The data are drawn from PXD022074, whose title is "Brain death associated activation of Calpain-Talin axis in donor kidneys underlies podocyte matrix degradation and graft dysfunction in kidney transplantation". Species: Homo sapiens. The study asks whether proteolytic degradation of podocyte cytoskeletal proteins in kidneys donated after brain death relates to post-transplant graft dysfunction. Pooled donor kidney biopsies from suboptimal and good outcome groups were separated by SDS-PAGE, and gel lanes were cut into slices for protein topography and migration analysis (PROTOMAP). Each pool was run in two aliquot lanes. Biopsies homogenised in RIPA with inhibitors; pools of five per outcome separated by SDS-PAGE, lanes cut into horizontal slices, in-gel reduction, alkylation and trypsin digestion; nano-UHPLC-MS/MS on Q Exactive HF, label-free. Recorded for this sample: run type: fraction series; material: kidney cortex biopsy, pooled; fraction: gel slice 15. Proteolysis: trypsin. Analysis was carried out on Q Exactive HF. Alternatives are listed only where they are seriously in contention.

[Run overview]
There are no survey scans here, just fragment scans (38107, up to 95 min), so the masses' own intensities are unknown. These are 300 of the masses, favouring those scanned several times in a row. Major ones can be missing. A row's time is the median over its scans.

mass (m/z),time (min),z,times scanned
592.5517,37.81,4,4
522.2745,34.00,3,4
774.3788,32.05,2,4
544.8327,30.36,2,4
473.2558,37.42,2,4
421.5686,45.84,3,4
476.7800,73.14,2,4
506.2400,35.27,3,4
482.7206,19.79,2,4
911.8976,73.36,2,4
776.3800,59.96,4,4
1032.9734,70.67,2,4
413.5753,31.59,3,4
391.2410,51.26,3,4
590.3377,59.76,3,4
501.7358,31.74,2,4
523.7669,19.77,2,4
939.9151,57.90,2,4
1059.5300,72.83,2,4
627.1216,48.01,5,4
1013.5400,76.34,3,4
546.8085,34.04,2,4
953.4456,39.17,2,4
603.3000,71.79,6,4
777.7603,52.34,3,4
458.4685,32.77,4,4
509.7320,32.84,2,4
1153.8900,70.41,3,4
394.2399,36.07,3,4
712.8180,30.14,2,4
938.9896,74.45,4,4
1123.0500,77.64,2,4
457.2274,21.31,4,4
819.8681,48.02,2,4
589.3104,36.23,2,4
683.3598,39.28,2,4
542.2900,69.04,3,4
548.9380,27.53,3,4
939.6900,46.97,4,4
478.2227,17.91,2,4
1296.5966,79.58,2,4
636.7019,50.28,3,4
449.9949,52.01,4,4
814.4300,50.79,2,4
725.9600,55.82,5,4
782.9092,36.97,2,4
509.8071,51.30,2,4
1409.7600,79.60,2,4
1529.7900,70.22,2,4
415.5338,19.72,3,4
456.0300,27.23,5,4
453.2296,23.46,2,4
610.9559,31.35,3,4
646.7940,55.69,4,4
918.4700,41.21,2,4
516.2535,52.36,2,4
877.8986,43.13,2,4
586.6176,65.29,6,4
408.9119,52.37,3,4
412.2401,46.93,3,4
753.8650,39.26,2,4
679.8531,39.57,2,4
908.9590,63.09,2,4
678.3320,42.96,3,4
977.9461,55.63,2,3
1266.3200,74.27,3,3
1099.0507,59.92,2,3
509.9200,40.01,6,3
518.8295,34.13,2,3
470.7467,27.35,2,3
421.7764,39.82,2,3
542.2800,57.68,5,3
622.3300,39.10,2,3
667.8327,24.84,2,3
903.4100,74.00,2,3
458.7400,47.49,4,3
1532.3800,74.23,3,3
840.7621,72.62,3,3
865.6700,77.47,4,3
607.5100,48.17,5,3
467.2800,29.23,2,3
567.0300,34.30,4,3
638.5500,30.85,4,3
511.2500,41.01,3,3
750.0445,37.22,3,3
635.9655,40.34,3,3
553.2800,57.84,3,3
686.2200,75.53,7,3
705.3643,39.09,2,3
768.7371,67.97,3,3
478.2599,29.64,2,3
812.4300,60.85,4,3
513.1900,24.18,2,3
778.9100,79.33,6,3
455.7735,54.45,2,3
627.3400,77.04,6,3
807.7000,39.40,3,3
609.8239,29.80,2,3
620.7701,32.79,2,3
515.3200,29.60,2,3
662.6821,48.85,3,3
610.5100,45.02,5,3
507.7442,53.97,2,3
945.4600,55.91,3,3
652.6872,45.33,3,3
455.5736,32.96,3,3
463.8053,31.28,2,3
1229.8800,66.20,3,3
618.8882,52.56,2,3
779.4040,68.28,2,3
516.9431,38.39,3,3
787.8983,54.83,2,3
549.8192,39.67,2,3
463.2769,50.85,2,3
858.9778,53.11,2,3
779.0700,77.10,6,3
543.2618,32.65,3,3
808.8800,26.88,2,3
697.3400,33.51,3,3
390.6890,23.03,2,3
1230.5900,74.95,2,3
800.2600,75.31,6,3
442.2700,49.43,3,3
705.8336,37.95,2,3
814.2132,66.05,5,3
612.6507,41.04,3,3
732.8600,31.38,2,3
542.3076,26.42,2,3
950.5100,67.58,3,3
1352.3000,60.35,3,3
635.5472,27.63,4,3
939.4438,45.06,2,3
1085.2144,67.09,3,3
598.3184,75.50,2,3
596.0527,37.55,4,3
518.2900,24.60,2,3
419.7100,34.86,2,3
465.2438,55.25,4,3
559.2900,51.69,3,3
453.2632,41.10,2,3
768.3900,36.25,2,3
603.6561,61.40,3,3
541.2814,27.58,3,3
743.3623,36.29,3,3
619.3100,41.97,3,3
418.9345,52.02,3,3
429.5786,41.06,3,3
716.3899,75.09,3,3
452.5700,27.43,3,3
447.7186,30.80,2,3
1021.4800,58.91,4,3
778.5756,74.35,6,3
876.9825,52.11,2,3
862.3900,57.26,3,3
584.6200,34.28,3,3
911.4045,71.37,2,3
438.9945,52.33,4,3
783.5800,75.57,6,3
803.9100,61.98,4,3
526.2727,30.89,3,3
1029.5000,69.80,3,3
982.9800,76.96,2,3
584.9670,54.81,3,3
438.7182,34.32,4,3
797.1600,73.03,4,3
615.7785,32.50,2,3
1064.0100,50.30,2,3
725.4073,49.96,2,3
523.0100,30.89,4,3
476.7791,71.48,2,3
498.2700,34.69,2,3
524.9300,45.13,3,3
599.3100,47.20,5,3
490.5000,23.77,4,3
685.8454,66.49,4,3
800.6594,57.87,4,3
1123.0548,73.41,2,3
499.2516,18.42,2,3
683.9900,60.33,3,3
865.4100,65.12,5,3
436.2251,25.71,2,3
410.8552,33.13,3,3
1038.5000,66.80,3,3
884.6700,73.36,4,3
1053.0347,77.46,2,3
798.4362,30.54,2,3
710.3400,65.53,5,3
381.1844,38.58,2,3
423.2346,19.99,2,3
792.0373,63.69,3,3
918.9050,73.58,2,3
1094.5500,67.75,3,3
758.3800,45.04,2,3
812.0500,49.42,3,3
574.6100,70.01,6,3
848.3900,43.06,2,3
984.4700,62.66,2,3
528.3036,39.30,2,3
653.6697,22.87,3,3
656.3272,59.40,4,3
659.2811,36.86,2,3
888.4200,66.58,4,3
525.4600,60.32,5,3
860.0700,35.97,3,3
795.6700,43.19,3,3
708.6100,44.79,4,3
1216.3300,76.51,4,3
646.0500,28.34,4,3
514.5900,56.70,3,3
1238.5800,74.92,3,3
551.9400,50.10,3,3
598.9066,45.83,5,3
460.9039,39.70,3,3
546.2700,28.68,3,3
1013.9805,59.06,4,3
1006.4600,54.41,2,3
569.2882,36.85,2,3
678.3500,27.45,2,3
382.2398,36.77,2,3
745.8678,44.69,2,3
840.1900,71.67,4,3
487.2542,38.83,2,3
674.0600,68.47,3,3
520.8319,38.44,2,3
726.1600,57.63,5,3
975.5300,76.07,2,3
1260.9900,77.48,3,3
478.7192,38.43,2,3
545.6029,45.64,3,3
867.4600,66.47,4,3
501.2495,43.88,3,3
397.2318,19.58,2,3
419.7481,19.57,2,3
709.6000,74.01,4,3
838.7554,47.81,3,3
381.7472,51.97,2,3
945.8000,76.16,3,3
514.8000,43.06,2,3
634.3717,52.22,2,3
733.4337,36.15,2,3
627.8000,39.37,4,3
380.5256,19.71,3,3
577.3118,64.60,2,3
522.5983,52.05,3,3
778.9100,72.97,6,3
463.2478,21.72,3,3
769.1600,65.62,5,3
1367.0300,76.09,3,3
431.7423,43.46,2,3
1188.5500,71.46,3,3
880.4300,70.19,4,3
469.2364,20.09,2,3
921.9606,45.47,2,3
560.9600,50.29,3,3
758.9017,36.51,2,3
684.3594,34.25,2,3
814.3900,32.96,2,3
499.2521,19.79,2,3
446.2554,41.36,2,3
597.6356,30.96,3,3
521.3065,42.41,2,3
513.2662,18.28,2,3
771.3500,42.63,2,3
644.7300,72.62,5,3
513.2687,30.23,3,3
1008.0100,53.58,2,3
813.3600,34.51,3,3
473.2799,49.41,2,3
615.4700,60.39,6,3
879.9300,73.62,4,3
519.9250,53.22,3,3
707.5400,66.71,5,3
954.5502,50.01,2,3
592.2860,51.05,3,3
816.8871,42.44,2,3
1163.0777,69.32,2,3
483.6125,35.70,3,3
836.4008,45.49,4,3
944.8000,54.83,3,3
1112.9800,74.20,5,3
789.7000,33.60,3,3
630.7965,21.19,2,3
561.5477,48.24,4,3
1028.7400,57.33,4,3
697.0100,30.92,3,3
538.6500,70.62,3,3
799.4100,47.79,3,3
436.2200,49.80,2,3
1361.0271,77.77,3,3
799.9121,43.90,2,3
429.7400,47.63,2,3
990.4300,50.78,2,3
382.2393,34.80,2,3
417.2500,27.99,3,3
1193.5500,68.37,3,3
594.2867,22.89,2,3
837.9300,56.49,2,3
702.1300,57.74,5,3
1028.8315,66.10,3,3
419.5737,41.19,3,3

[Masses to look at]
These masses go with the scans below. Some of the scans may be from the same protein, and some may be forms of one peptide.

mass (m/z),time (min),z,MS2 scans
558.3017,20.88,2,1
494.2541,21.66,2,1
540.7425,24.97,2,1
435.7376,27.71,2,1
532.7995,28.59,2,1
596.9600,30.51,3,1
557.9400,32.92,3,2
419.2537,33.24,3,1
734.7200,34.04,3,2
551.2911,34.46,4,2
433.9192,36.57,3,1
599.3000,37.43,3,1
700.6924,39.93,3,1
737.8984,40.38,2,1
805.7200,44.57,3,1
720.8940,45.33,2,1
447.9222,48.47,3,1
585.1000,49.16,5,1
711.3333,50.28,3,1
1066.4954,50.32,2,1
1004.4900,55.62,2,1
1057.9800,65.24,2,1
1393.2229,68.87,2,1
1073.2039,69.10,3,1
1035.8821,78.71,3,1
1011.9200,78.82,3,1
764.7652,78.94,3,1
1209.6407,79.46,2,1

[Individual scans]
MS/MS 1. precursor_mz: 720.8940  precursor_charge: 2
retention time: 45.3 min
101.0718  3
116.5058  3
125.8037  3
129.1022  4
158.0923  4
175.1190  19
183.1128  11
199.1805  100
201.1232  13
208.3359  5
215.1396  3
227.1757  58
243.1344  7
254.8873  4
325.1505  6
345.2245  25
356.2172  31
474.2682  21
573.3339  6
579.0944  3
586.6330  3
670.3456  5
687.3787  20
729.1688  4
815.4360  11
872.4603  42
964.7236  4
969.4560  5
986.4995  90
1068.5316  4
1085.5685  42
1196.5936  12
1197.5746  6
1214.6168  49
Matched peaks: 199.1805 a2; 986.4995 y9; 227.1757 b2; 1214.6168 y11; 872.4603 y8; 1085.5685 y10; 356.2172 b3; 345.2245 y3; 474.2682 y4; 687.3787 y6; 175.1190 y1; 1196.5936 y11-H2O; 815.4360 y7; 243.1344 int. IE; 1197.5746 y11-NH3; 573.3339 y5; 670.3456 y6-NH3; 1068.5316 y10-NH3; 158.0923 y1-NH3; 215.1396 int. IE-CO; 101.0718 imm Q
Match: LIEVNGQNVEGLR
Reliability: 99%
From: Na(+)/H(+) exchange regulatory cofactor NHE-RF2 (NHERF2, Q15599)

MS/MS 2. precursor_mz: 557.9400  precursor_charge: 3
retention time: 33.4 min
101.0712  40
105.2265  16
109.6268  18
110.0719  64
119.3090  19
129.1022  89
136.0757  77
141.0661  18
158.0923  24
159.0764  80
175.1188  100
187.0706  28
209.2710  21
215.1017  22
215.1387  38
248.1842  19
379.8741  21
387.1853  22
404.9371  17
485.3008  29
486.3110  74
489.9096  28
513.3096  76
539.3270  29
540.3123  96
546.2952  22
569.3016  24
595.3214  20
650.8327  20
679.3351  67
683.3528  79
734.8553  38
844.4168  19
Matched peaks: 175.1188 y1; 159.0764 a2; 683.3528 y6; 136.0757 imm Y; 679.3351 y12(2+); 110.0719 imm H; 101.0712 imm Q; 734.8553 y13-NH3(2+); 187.0706 b2; 569.3016 y10(2+); 158.0923 y1-NH3; 546.2952 y5; 650.8327 y11(2+)
Match: GEQGYGFHLHGEKGR
Reliability: 99%
From: Na(+)/H(+) exchange regulatory cofactor NHE-RF2 (NHERF2, Q15599)

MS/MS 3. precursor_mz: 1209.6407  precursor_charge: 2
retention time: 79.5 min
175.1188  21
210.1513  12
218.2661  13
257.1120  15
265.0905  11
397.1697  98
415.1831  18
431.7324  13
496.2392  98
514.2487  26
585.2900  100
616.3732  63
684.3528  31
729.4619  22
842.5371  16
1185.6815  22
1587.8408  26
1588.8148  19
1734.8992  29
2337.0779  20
Matched peaks: 585.2900 b6; 397.1697 b4-H2O; 496.2392 b5-H2O; 616.3732 y5; 684.3528 b7; 1734.8992 y14; 1587.8408 y13; 514.2487 b5; 1185.6815 y10; 729.4619 y6; 175.1188 y1; 415.1831 b4; 842.5371 y7; 257.1120 b2
Match: [+42.0106]-VDASVAVFC[+57.0215]EIQNTLINTLIR
Reliability: 90%
From: Short/branched chain specific acyl-CoA dehydrogenase, mitochondrial (ACADSB, P45954)

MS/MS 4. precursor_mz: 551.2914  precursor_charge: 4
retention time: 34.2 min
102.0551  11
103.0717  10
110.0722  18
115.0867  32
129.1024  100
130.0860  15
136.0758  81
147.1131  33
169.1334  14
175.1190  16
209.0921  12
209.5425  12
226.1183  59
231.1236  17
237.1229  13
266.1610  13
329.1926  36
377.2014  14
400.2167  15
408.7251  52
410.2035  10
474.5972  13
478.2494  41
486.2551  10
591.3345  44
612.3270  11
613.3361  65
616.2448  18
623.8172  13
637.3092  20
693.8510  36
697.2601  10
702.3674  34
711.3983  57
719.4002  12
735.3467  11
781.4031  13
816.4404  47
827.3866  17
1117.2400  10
Matched peaks: 129.1024 y1-H2O; 136.0758 imm Y; 226.1183 int. PQ; 408.7251 y7(2+); 816.4404 y7; 591.3345 y5; 478.2494 y4; 693.8510 b12(2+); 702.3674 y6-NH3; 147.1131 y1; 637.3092 b11(2+); 110.0722 imm H; 400.2167 y7-NH3(2+); 130.0860 y1-NH3; 377.2014 y3; 266.1610 b2; 719.4002 y6; 102.0551 imm E
Match: KHGTEEQKATYLPQLTTEK
Reliability: 90%
From: Short/branched chain specific acyl-CoA dehydrogenase, mitochondrial (ACADSB, P45954)

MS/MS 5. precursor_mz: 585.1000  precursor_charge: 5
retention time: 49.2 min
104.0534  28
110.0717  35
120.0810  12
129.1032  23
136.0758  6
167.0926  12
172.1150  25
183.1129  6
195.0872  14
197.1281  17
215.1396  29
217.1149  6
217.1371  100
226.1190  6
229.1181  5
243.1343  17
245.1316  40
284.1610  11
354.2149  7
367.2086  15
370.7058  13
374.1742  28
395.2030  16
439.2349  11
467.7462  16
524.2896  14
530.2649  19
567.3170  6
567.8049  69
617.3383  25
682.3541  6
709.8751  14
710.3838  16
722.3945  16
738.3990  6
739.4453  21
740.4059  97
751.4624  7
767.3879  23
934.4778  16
Matched peaks: 110.0717 imm H; 934.4778 y7; 467.7462 y7(2+); 120.0810 imm F; 284.1610 y4(2+); 439.2349 y6(2+); 136.0758 imm Y; 567.3170 y4
Match: IVFLHNDRYIEFHSQSGFYYKTR as its M+1 isotope
Reliability: 30%
Not ruled out: something else, probability 70%
From: Nucleolar protein 10 (NOL10, Q9BSC4), if the peptide is right

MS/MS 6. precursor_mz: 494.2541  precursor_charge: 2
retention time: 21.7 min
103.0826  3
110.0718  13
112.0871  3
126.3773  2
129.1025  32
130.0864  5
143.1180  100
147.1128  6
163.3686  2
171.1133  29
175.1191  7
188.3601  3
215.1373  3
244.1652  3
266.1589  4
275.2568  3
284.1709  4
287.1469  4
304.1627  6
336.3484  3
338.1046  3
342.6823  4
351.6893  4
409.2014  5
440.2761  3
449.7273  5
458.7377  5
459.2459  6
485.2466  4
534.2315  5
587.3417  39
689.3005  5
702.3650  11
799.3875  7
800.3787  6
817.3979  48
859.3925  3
Matched peaks: 143.1180 a2; 817.3979 y6; 587.3417 y4; 129.1025 y1-H2O; 171.1133 b2; 110.0718 imm H; 702.3650 y5; 799.3875 y6-H2O; 147.1128 y1; 800.3787 y6-NH3; 409.2014 y6(2+); 130.0864 y1-NH3; 534.2315 int. DDFR; 458.7377 y7(2+); 449.7273 y7-H2O(2+); 284.1709 y2; 351.6893 y5(2+); 342.6823 y5-H2O(2+); 485.2466 precursor-H2O(2+); 440.2761 y3; 112.0871 imm R-NH3
Match: AVDDFRHK
Reliability: 99%
From: V-type proton ATPase subunit C 1 (ATP6V1C1, P21283)

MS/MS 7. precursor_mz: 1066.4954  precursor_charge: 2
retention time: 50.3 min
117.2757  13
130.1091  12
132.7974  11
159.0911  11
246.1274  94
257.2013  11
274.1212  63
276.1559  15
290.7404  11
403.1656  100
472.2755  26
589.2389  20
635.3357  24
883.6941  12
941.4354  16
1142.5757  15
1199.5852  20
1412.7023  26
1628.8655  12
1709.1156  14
Matched peaks: 403.1656 b3; 246.1274 a2; 274.1212 b2; 472.2755 y4; 1412.7023 y13; 635.3357 y5; 589.2389 b4; 1199.5852 y10; 276.1559 y2; 1142.5757 y9; 159.0911 imm W
Match: C[+57.0215]IEWMGGVGYTKDYPVEK
Reliability: 99%
From: Short/branched chain specific acyl-CoA dehydrogenase, mitochondrial (ACADSB, P45954)

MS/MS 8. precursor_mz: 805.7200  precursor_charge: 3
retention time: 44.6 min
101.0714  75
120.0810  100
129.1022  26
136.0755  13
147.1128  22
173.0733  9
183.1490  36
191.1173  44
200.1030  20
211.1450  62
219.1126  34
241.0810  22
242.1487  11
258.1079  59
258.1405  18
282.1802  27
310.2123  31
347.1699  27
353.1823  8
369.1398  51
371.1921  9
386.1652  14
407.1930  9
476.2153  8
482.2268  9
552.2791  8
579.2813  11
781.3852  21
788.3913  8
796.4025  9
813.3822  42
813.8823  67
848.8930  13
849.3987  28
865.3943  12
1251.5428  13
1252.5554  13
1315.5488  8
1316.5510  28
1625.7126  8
Matched peaks: 120.0810 imm F; 101.0714 imm Q; 813.8823 y14(2+) M+1; 191.1173 a2; 813.3822 y14(2+); 219.1126 b2; 310.2123 int. PLV; 1316.5510 y11; 849.3987 y15(2+) M+1; 282.1802 int. IAP; 347.1699 b3; 129.1022 y1-H2O; 147.1128 y1; 258.1405 y2-H2O; 386.1652 int. QEQ; 848.8930 y15(2+); 407.1930 y3; 371.1921 int. EQI; 353.1823 int. EQI-H2O; 476.2153 b4; 1625.7126 y14; 788.3913 b7
Match: FAQEQIAPLVSTM[+15.9949]DEN[+0.9840]SKMEK as its M+2 isotope
Reliability: 90%
From: Short/branched chain specific acyl-CoA dehydrogenase, mitochondrial (ACADSB, P45954)

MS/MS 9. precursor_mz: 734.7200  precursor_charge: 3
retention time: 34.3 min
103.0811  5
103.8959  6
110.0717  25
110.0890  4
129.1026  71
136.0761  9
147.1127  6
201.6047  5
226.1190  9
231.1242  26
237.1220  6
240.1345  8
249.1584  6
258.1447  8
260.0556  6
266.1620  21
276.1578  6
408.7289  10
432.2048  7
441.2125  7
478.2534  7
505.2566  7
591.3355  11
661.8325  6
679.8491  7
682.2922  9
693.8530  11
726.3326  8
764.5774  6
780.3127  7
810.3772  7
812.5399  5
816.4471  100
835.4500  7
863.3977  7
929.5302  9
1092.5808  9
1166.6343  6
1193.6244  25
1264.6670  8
The same neutral mass as scan 4, at another charge and at about the same time. Shared peaks include that scan's b2, b12(2+), y1, y4, y5, y7 and y7(2+).
Matched peaks: 816.4471 y7; 129.1026 y1-H2O; 1193.6244 y10; 110.0717 imm H; 266.1620 b2; 591.3355 y5; 693.8530 b12(2+); 408.7289 y7(2+); 929.5302 y8; 226.1190 int. PQ; 1092.5808 y9; 136.0761 imm Y; 258.1447 y2-H2O; 1264.6670 y11; 478.2534 y4; 810.3772 b7; 505.2566 b9(2+); 276.1578 y2; 147.1127 y1
Match: KHGTEEQKATYLPQLTTEK
Reliability: 99%
From: Short/branched chain specific acyl-CoA dehydrogenase, mitochondrial (ACADSB, P45954)

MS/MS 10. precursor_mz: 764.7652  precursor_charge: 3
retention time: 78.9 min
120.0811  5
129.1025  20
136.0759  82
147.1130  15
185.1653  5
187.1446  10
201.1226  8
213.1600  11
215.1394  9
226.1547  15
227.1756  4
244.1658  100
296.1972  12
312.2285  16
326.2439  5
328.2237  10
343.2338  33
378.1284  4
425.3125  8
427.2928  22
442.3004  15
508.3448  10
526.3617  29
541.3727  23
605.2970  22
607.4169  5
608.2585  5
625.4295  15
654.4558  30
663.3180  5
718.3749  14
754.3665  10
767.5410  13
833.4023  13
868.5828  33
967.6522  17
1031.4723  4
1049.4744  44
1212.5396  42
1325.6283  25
Matched peaks: 244.1658 y2; 136.0759 imm Y; 1049.4744 b9; 1212.5396 b10; 868.5828 y8; 343.2338 y3; 654.4558 y6; 1325.6283 b11; 541.3727 y5; 605.2970 b5; 427.2928 int. LVTL; 129.1025 y1-H2O; 967.6522 y9; 312.2285 int. LVV; 147.1130 y1; 442.3004 y4; 226.1547 y2-H2O; 718.3749 b6; 833.4023 b7; 767.5410 y7; 296.1972 int. VVP; 213.1600 int. VL; 328.2237 int. TLL; 187.1446 int. TL-CO; 754.3665 b13-H2O(2+); 215.1394 int. TL; 425.3125 int. LLVV; 201.1226 int. VT; 120.0811 imm F; 326.2439 int. LLV; 185.1653 int. VL-CO; 663.3180 b11(2+); 227.1756 int. LL; 1031.4723 b9-H2O; 378.1284 int. DDF
Match: KDDFVLDSEYLVTLLVVVPK
Reliability: 99%
From: V-type proton ATPase subunit C 1 (ATP6V1C1, P21283)

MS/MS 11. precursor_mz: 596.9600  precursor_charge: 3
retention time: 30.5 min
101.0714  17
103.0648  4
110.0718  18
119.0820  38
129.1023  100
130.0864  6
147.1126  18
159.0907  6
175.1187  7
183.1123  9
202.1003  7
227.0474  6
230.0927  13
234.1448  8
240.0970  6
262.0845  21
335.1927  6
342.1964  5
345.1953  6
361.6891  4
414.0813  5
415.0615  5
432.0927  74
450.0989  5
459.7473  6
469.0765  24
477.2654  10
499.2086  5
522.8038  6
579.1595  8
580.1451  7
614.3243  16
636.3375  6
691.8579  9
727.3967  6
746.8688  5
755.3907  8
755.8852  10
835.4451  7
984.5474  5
Matched peaks: 129.1023 y1-H2O; 262.0845 b2; 147.1126 y1; 110.0718 imm H; 101.0714 imm Q; 614.3243 y6; 477.2654 y5; 755.8852 y13-NH3(2+); 691.8579 y12-NH3(2+); 234.1448 y2; 755.3907 y13-H2O(2+); 130.0864 y1-NH3; 159.0907 imm W; 335.1927 y3; 636.3375 y11(2+); 984.5474 y9
Match: TC[+57.0215]QQTWEKLHAATSK
Reliability: 99%
From: V-type proton ATPase subunit C 1 (ATP6V1C1, P21283)

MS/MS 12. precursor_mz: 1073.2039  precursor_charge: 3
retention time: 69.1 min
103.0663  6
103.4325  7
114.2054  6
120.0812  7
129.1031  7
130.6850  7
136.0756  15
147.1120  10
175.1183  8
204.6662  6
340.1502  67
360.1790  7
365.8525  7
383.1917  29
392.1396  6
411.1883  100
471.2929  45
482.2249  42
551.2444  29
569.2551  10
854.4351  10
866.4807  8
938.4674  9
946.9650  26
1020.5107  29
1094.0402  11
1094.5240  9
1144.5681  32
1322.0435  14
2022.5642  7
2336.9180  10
Matched peaks: 411.1883 b4; 340.1502 b3; 471.2929 y4; 482.2249 b5; 1144.5681 y21(2+); 1020.5107 y19(2+); 383.1917 a4; 551.2444 b6-H2O; 136.0756 imm Y; 1094.0402 y20(2+); 569.2551 b6; 147.1120 y1; 854.4351 y16(2+); 938.4674 y18-NH3(2+); 120.0812 imm F; 129.1031 y1-H2O
Match: [-17.0265]-QIDAASFTLTFFGQGYSQGTGTDKNKPNIK
Reliability: 90%
From: Saccharopine dehydrogenase-like oxidoreductase (SCCPDH, Q8NBX0)

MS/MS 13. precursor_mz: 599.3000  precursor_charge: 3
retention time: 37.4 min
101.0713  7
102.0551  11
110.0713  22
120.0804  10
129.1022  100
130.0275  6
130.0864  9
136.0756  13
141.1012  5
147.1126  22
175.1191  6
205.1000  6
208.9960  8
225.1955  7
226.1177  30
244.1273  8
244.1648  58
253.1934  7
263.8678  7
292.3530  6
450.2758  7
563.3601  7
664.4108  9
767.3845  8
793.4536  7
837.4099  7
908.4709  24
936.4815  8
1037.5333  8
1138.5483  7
Matched peaks: 129.1022 y1-H2O; 226.1177 b2-H2O; 908.4709 y7; 147.1126 y1; 102.0551 imm E; 120.0804 imm F; 664.4108 y5; 130.0864 y1-NH3; 767.3845 y13-H2O(2+); 244.1273 b2; 1037.5333 y8; 793.4536 y6; 1138.5483 y9; 450.2758 y3; 101.0713 imm Q; 563.3601 y4
Match: DKQGDITEDETIRFK as its M+1 isotope
Reliability: 95%
From: Vacuolar protein-sorting-associated protein 36 (VPS36, Q86VN1)

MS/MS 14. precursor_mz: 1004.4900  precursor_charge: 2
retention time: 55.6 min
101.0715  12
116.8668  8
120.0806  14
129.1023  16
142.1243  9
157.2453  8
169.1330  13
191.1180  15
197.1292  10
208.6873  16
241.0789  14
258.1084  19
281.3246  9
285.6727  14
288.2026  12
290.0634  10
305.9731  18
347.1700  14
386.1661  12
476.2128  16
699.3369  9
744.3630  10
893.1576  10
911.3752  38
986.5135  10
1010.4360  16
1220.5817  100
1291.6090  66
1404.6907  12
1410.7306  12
Matched peaks: 1220.5817 y11; 1291.6090 y12; 911.3752 y8; 258.1084 int. QE; 1010.4360 y9; 129.1023 y1-H2O; 476.2128 b4; 191.1180 a2; 120.0806 imm F; 347.1700 b3; 386.1661 int. QEQ; 1404.6907 y13; 101.0715 imm Q; 699.3369 b6-H2O
Match: FAQEQIAPLVSTMDENSK
Reliability: 90%
From: Short/branched chain specific acyl-CoA dehydrogenase, mitochondrial (ACADSB, P45954)

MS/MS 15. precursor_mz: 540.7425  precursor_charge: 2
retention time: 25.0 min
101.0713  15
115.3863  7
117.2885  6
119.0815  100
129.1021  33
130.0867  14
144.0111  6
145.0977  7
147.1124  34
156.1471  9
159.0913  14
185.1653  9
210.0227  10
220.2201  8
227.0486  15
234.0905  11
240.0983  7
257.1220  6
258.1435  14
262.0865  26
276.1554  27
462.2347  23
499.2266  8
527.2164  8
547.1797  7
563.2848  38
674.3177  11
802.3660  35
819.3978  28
Relative to scan 11, this peptide measures about 708.39 Da lighter. Shared peaks include that scan's b2 and y1. Moved by the same mass: that scan's y9 to 276.1554 (y2 here).
Matched peaks: 563.2848 y4; 802.3660 y6-NH3; 147.1124 y1; 129.1021 y1-H2O; 819.3978 y6; 276.1554 y2; 262.0865 b2; 462.2347 y3; 101.0713 imm Q; 159.0913 imm W; 130.0867 y1-NH3; 258.1435 y2-H2O; 234.0905 a2; 674.3177 y5-NH3; 257.1220 int. QQ
Match: TC[+57.0215]QQTWEK
Reliability: 99%
From: V-type proton ATPase subunit C 1 (ATP6V1C1, P21283)

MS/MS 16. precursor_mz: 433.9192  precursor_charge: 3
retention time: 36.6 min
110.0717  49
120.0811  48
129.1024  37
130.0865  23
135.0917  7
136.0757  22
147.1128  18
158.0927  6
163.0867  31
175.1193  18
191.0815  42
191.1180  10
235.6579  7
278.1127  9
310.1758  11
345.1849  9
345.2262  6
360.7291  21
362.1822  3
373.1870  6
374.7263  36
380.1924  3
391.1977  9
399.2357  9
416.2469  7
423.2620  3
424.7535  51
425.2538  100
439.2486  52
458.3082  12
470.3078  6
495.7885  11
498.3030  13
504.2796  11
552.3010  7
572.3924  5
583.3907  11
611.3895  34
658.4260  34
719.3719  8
Matched peaks: 439.2486 b7(2+); 110.0717 imm H; 129.1024 y1-H2O; 374.7263 b6(2+); 611.3895 b5; 130.0865 y1-NH3; 136.0757 imm Y; 147.1128 y1; 498.3030 b4; 583.3907 a5; 310.1758 y2; 495.7885 b8(2+); 191.1180 b3-H2O(2+); 345.1849 y5(2+); 399.2357 b3; 552.3010 y4; 470.3078 a4; 423.2620 y3; 380.1924 int. LHE; 362.1822 int. LHE-H2O
Match: LREVLHELYK
Reliability: 99%
From: V-type proton ATPase subunit C 1 (ATP6V1C1, P21283)

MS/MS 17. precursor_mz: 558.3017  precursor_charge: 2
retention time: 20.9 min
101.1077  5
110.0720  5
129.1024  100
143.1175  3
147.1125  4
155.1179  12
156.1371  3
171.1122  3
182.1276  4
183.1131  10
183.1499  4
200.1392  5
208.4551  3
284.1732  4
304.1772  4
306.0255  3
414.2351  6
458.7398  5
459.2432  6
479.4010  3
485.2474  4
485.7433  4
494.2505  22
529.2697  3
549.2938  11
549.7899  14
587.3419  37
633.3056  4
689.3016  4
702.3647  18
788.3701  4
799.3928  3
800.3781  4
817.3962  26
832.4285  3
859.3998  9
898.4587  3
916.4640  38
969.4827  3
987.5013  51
Against scan 6, this peptide measures about 128.10 Da heavier. The peaks in common include scan 6's y1, y2, y4, y5, y6 and y7(2+).
Matched peaks: 129.1024 y1-H2O; 987.5013 y8; 916.4640 y7; 587.3419 y4; 817.3962 y6; 494.2505 y8(2+); 702.3647 y5; 549.7899 precursor-NH3(2+); 549.2938 precursor-H2O(2+); 183.1131 b2-NH3; 414.2351 b4; 101.1077 a1; 200.1392 b2; 110.0720 imm H; 458.7398 y7(2+); 485.7433 y8-NH3(2+); 182.1276 b2-H2O; 147.1125 y1; 284.1732 y2; 485.2474 b8(2+); 304.1772 int. FR; 800.3781 y6-NH3; 799.3928 y6-H2O; 529.2697 b5; 969.4827 b8; 832.4285 b7; 898.4587 y7-H2O; 171.1122 int. AV; 143.1175 int. AV-CO
Match: KAVDDFRHK
Reliability: 99%
From: V-type proton ATPase subunit C 1 (ATP6V1C1, P21283)

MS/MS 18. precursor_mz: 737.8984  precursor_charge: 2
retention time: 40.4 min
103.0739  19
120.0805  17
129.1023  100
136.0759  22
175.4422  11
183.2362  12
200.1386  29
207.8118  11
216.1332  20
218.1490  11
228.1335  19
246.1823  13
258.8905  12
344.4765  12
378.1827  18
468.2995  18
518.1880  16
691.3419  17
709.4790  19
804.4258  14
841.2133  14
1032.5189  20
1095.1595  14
Matched peaks: 129.1023 y1-H2O; 200.1386 a2; 228.1335 b2; 378.1827 y3; 691.3419 y6; 804.4258 y7; 218.1490 y2
Match: NLSKVELAEIC[+57.0215]AK
Reliability: 99%
From: N-acetylgalactosamine kinase (GALK2, Q01415)

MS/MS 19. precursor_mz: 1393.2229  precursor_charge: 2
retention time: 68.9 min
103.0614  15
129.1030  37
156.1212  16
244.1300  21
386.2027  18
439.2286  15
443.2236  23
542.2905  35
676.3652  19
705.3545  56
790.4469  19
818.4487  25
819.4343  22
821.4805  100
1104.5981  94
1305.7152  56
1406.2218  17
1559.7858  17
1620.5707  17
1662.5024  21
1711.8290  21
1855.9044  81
Matched peaks: 821.4805 y7; 1104.5981 y10; 705.3545 b7; 542.2905 b6; 443.2236 b5; 244.1300 int. DK; 386.2027 b4; 439.2286 y3
Match: AADKGVYIIGSSGFDSIPADLGVIYTR
Reliability: 90%
From: Saccharopine dehydrogenase-like oxidoreductase (SCCPDH, Q8NBX0)

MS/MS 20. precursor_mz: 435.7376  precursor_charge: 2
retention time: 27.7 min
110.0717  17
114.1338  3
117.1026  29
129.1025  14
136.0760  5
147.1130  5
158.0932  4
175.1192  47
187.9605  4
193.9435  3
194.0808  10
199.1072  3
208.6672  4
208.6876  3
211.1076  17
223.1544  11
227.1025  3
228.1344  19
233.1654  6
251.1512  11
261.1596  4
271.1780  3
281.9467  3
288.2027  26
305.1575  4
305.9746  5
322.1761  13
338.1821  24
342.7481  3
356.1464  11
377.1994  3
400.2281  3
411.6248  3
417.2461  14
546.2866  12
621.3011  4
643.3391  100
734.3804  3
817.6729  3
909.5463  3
Matched peaks: 643.3391 y5; 175.1192 y1; 288.2027 y2; 228.1344 b2; 211.1076 b2-NH3; 417.2461 y3; 322.1761 y5(2+); 546.2866 y4; 356.1464 int. PEE; 158.0932 y1-NH3; 199.1072 int. PE-CO; 271.1780 y2-NH3; 377.1994 y6-H2O(2+); 227.1025 int. PE
Match: VQPEELR
Reliability: 99%
From: Choline/ethanolamine kinase (CHKB, Q9Y259)

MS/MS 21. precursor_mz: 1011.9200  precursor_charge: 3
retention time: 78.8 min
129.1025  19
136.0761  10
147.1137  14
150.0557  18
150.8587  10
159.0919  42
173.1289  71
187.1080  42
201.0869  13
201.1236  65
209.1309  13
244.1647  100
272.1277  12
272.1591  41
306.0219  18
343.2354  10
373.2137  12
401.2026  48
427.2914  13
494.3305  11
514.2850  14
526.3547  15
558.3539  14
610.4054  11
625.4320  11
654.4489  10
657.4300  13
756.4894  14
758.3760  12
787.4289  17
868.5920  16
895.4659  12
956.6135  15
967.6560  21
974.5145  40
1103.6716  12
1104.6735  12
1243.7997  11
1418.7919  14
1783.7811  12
Matched peaks: 244.1647 y2; 173.1289 a2; 201.1236 b2; 401.2026 b4; 272.1591 b3; 967.6560 y9; 129.1025 y1-H2O; 787.4289 b14(2+); 868.5920 y8; 514.2850 b5; 147.1137 y1; 201.0869 int. AE; 427.2914 int. LVTL; 895.4659 b16(2+); 1243.7997 y11; 136.0761 imm Y; 343.2354 y3; 654.4489 y6
Match: SLAEIVKKDDFVLDSEYLVTLLVVVPK as its M+1 isotope
Reliability: 90%
From: V-type proton ATPase subunit C 1 (ATP6V1C1, P21283)

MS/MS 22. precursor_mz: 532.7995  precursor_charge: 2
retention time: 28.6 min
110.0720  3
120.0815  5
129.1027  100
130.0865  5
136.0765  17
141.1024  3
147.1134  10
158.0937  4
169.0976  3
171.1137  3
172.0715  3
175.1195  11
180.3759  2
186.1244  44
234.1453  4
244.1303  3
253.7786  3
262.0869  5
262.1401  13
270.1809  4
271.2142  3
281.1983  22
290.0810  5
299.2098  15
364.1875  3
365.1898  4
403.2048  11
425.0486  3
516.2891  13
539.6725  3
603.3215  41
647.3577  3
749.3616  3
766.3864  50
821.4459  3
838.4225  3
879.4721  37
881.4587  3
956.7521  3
Matched peaks: 766.3864 y7; 186.1244 b2; 603.3215 y6; 879.4721 y8; 281.1983 b3-H2O; 136.0765 imm Y; 299.2098 b3; 516.2891 y5; 403.2048 y4; 175.1195 y1; 158.0937 y1-NH3; 171.1137 int. LG; 749.3616 y7-NH3; 271.2142 a3; 169.0976 b2-NH3; 172.0715 int. GN; 364.1875 int. LYS
Match: GKLYSLGNGR
Reliability: 90%
From: 2',3'-cyclic-nucleotide 3'-phosphodiesterase (CNP, P09543)

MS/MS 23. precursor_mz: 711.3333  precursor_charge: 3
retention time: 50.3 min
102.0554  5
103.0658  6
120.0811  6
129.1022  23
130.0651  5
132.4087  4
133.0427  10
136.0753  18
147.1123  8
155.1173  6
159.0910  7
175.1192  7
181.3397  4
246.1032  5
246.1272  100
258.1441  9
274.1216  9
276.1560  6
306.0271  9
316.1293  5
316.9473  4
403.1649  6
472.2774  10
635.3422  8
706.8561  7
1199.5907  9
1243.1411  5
The same neutral mass as scan 7, at another charge and at about the same time. Recurring here: scan 7's b2, b3, y2, y4, y5 and y10.
Matched peaks: 246.1272 a2; 129.1022 y1-H2O; 136.0753 imm Y; 133.0427 a1; 472.2774 y4; 274.1216 b2; 1199.5907 y10; 258.1441 y2-H2O; 147.1123 y1; 635.3422 y5; 706.8561 y13(2+); 159.0910 imm W; 276.1560 y2; 403.1649 b3; 102.0554 imm E; 316.1293 int. EW
Match: C[+57.0215]IEWMGGVGYTKDYPVEK
Reliability: 90%
From: Short/branched chain specific acyl-CoA dehydrogenase, mitochondrial (ACADSB, P45954)

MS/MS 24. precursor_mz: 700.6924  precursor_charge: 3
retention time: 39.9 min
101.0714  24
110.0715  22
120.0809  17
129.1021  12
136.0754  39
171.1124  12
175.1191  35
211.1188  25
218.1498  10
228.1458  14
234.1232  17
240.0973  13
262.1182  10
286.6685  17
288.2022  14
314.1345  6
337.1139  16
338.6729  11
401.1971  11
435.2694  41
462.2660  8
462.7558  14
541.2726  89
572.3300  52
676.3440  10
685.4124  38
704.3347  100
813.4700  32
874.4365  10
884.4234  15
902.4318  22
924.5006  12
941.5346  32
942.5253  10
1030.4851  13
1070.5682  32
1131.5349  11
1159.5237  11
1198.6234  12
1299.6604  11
Matched peaks: 704.3347 b6; 541.2726 b5; 572.3300 y4; 435.2694 y3; 136.0754 imm Y; 685.4124 y5; 175.1191 y1; 813.4700 y6; 941.5346 y7; 1070.5682 y8; 211.1188 b2-NH3; 101.0714 imm Q; 110.0715 imm H; 902.4318 b8; 286.6685 y4(2+); 120.0809 imm F; 884.4234 b8-H2O; 228.1458 b2; 288.2022 y2; 462.7558 y7-NH3(2+); 1030.4851 b9; 924.5006 y7-NH3; 1198.6234 y9; 1131.5349 a10; 401.1971 b7(2+); 1159.5237 b10; 1299.6604 y10; 874.4365 a8; 676.3440 a6; 314.1345 int. PTD
Match: ARPTDYPTQEQQLHFIR
Reliability: 99%
From: Choline/ethanolamine kinase (CHKB, Q9Y259)

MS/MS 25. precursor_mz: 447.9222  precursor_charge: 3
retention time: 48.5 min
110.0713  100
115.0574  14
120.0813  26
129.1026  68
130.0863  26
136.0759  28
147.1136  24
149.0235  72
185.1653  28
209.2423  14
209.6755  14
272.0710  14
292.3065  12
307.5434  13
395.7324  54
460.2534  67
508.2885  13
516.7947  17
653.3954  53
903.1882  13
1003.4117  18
Against scan 16, this peptide measures about 42.01 Da heavier. Recurring here: scan 16's y1. Moved by the same mass, divided by the ion's charge: that scan's b5 to 653.3954, b6(2+) to 395.7324, b7(2+) to 460.2534, b8(2+) to 516.7947.
Matched peaks: 110.0713 imm H; 129.1026 y1-H2O; 460.2534 b7(2+); 395.7324 b6(2+); 653.3954 b5; 136.0759 imm Y; 130.0863 y1-NH3; 147.1136 y1; 516.7947 b8(2+)
Match: [+42.0106]-LREVLHELYK
Reliability: 60%
Not ruled out: something else, probability 40%
From: V-type proton ATPase subunit C 1 (ATP6V1C1, P21283), if the peptide is right

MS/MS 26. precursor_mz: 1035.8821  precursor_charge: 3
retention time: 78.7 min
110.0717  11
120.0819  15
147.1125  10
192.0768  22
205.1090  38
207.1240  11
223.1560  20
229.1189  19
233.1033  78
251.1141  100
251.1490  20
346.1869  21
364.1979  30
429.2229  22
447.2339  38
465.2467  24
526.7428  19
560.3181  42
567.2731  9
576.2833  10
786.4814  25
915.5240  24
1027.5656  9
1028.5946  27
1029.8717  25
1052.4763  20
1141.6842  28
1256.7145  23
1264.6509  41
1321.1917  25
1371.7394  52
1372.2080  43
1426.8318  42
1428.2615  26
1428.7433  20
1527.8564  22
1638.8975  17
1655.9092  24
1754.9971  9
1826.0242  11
Matched peaks: 251.1141 b2; 233.1033 b2-H2O; 1371.7394 y25(2+); 560.3181 y4; 1426.8318 y12; 1264.6509 y23(2+); 447.2339 b4-H2O; 364.1979 b3; 1141.6842 y9; 1028.5946 y8; 1428.2615 y26(2+); 786.4814 y6; 1321.1917 y24(2+); 1029.8717 precursor-H2O(3+); 915.5240 y7; 465.2467 b4; 1655.9092 y14; 1256.7145 y10; 1527.8564 y13; 346.1869 b3-H2O; 251.1490 int. HI; 1052.4763 b10; 223.1560 int. HI-CO; 526.7428 b10(2+); 229.1189 int. VE; 1638.8975 y14-NH3; 110.0717 imm H; 1826.0242 y16; 576.2833 b11(2+); 147.1125 y1; 1027.5656 y18(2+); 567.2731 b11-H2O(2+); 1754.9971 y15
Match: [+42.0106]-AHITLGC[+57.0215]AADVEAVQTGLDLLEILRQEK
Reliability: 85%
Not ruled out: something else, probability 15%
From: 2',3'-cyclic-nucleotide 3'-phosphodiesterase (CNP, P09543)

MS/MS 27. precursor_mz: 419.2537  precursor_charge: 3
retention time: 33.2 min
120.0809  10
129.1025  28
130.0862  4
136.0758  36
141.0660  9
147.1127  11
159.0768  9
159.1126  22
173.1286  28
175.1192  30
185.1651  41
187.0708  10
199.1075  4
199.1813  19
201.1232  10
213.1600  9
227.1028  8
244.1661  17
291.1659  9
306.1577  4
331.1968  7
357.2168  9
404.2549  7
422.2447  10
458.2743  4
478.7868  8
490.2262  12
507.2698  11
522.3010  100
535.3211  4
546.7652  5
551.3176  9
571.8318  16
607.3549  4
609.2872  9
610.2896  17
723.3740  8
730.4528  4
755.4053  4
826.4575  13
Matched peaks: 522.3010 y10(2+); 185.1651 a2; 175.1192 y1; 173.1286 int. SI-CO; 571.8318 y11(2+); 826.4575 y8-NH3; 201.1232 int. SI; 422.2447 y8(2+); 213.1600 b2; 159.0768 int. GT; 141.0660 int. GT-H2O; 478.7868 y9(2+); 458.2743 y4
Match: LVSIAGTRPSVR
Reliability: 99%
From: Elongator complex protein 4 (ELP4, Q96EB1)

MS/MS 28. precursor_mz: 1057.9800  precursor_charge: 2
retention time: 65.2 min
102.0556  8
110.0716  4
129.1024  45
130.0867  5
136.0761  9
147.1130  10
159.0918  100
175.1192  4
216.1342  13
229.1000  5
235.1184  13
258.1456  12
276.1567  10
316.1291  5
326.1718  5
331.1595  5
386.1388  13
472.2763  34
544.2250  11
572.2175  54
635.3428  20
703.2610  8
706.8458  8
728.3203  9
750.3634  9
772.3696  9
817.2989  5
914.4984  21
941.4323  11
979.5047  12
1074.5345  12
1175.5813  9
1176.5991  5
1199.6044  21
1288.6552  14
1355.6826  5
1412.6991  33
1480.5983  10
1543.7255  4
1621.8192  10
Relative to scan 7, the neutral mass is about 17.03 Da lighter. Recurring here: that scan's y2, y4, y5, y10 and y13. Moved by the same mass: that scan's b3 to 386.1388, b4 to 572.2175.
Matched peaks: 159.0918 imm W; 572.2175 b4; 129.1024 y1-H2O; 472.2763 y4; 1412.6991 y13; 1199.6044 y10; 635.3428 y5; 386.1388 b3; 979.5047 y8; 258.1456 y2-H2O; 544.2250 a4; 276.1567 y2; 147.1130 y1; 1480.5983 b13; 136.0761 imm Y; 772.3696 y14(2+); 750.3634 y6; 102.0556 imm E; 706.8458 y13(2+); 703.2610 b5; 316.1291 int. EW; 817.2989 b7; 1355.6826 y12; 229.1000 a2; 130.0867 y1-NH3; 326.1718 int. PVE; 1543.7255 y14
Match: C[+39.9949]IEWMGGVGYTKDYPVEK
Reliability: 70%
Not ruled out: something else, probability 30%
From: Short/branched chain specific acyl-CoA dehydrogenase, mitochondrial (ACADSB, P45954), if the peptide is right

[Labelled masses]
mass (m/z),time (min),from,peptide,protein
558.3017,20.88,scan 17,KAVDDFRHK,ATP6V1C1
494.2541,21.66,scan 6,AVDDFRHK,ATP6V1C1
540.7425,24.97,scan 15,TC[+57.0215]QQTWEK,ATP6V1C1
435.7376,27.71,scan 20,VQPEELR,CHKB
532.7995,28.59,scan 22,GKLYSLGNGR,CNP
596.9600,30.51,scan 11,TC[+57.0215]QQTWEKLHAATSK,ATP6V1C1
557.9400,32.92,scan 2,GEQGYGFHLHGEKGR,NHERF2
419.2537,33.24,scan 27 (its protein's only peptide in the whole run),LVSIAGTRPSVR,ELP4 (rests on one peptide)
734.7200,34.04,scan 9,KHGTEEQKATYLPQLTTEK,ACADSB
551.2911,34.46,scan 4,KHGTEEQKATYLPQLTTEK,ACADSB
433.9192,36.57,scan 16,LREVLHELYK,ATP6V1C1
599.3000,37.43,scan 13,DKQGDITEDETIRFK as its M+1 isotope,VPS36
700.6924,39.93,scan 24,ARPTDYPTQEQQLHFIR,CHKB
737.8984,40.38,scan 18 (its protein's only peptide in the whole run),NLSKVELAEIC[+57.0215]AK,GALK2 (rests on one peptide)
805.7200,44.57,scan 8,FAQEQIAPLVSTM[+15.9949]DEN[+0.9840]SKMEK as its M+2 isotope,ACADSB
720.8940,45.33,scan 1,LIEVNGQNVEGLR,NHERF2
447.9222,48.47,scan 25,[+42.0106]-LREVLHELYK (uncertain),"ATP6V1C1, if the peptide is right"
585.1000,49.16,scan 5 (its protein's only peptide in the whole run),IVFLHNDRYIEFHSQSGFYYKTR as its M+1 isotope (only a guess),"NOL10, if the peptide is right (rests on one peptide)"
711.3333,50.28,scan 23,C[+57.0215]IEWMGGVGYTKDYPVEK,ACADSB
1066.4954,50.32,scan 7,C[+57.0215]IEWMGGVGYTKDYPVEK,ACADSB
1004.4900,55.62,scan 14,FAQEQIAPLVSTMDENSK,ACADSB
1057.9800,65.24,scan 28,C[+39.9949]IEWMGGVGYTKDYPVEK (uncertain),"ACADSB, if the peptide is right"
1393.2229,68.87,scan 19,AADKGVYIIGSSGFDSIPADLGVIYTR,SCCPDH
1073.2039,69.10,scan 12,[-17.0265]-QIDAASFTLTFFGQGYSQGTGTDKNKPNIK,SCCPDH
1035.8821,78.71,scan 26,[+42.0106]-AHITLGC[+57.0215]AADVEAVQTGLDLLEILRQEK,CNP
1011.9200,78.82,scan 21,SLAEIVKKDDFVLDSEYLVTLLVVVPK as its M+1 isotope,ATP6V1C1
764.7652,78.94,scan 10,KDDFVLDSEYLVTLLVVVPK,ATP6V1C1
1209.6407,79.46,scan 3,[+42.0106]-VDASVAVFC[+57.0215]EIQNTLINTLIR,ACADSB

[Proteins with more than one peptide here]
- Scans 1 and 2: 2 peptides of Na(+)/H(+) exchange regulatory cofactor NHE-RF2 (NHERF2, Q15599). These scans cover residues 17-31 and 196-208 of its 337 residues.
- Scans 3, 4, 7, 8, 9, 14 and 23: 5 peptides of Short/branched chain specific acyl-CoA dehydrogenase, mitochondrial (ACADSB, P45954). These scans cover residues 71-91, 131-170 and 385-402 of its 432 residues. Scan 28 may belong here too.
- Scans 6, 10, 11, 15, 16, 17 and 21: 7 peptides of V-type proton ATPase subunit C 1 (ATP6V1C1, P21283). These scans cover residues 14-28, 165-191, 232-240 and 331-340 of its 382 residues. Scan 25 may belong here too.
- Scans 12 and 19: 2 peptides of Saccharopine dehydrogenase-like oxidoreductase (SCCPDH, Q8NBX0). These scans cover residues 141-167 and 330-359 of its 429 residues.
- Scans 20 and 24: 2 peptides of Choline/ethanolamine kinase (CHKB, Q9Y259). These scans cover residues 64-70 and 298-314 of its 395 residues.
- Scans 22 and 26: 2 peptides of 2',3'-cyclic-nucleotide 3'-phosphodiesterase (CNP, P09543). These scans cover residues 329-356 and 370-379 of its 421 residues.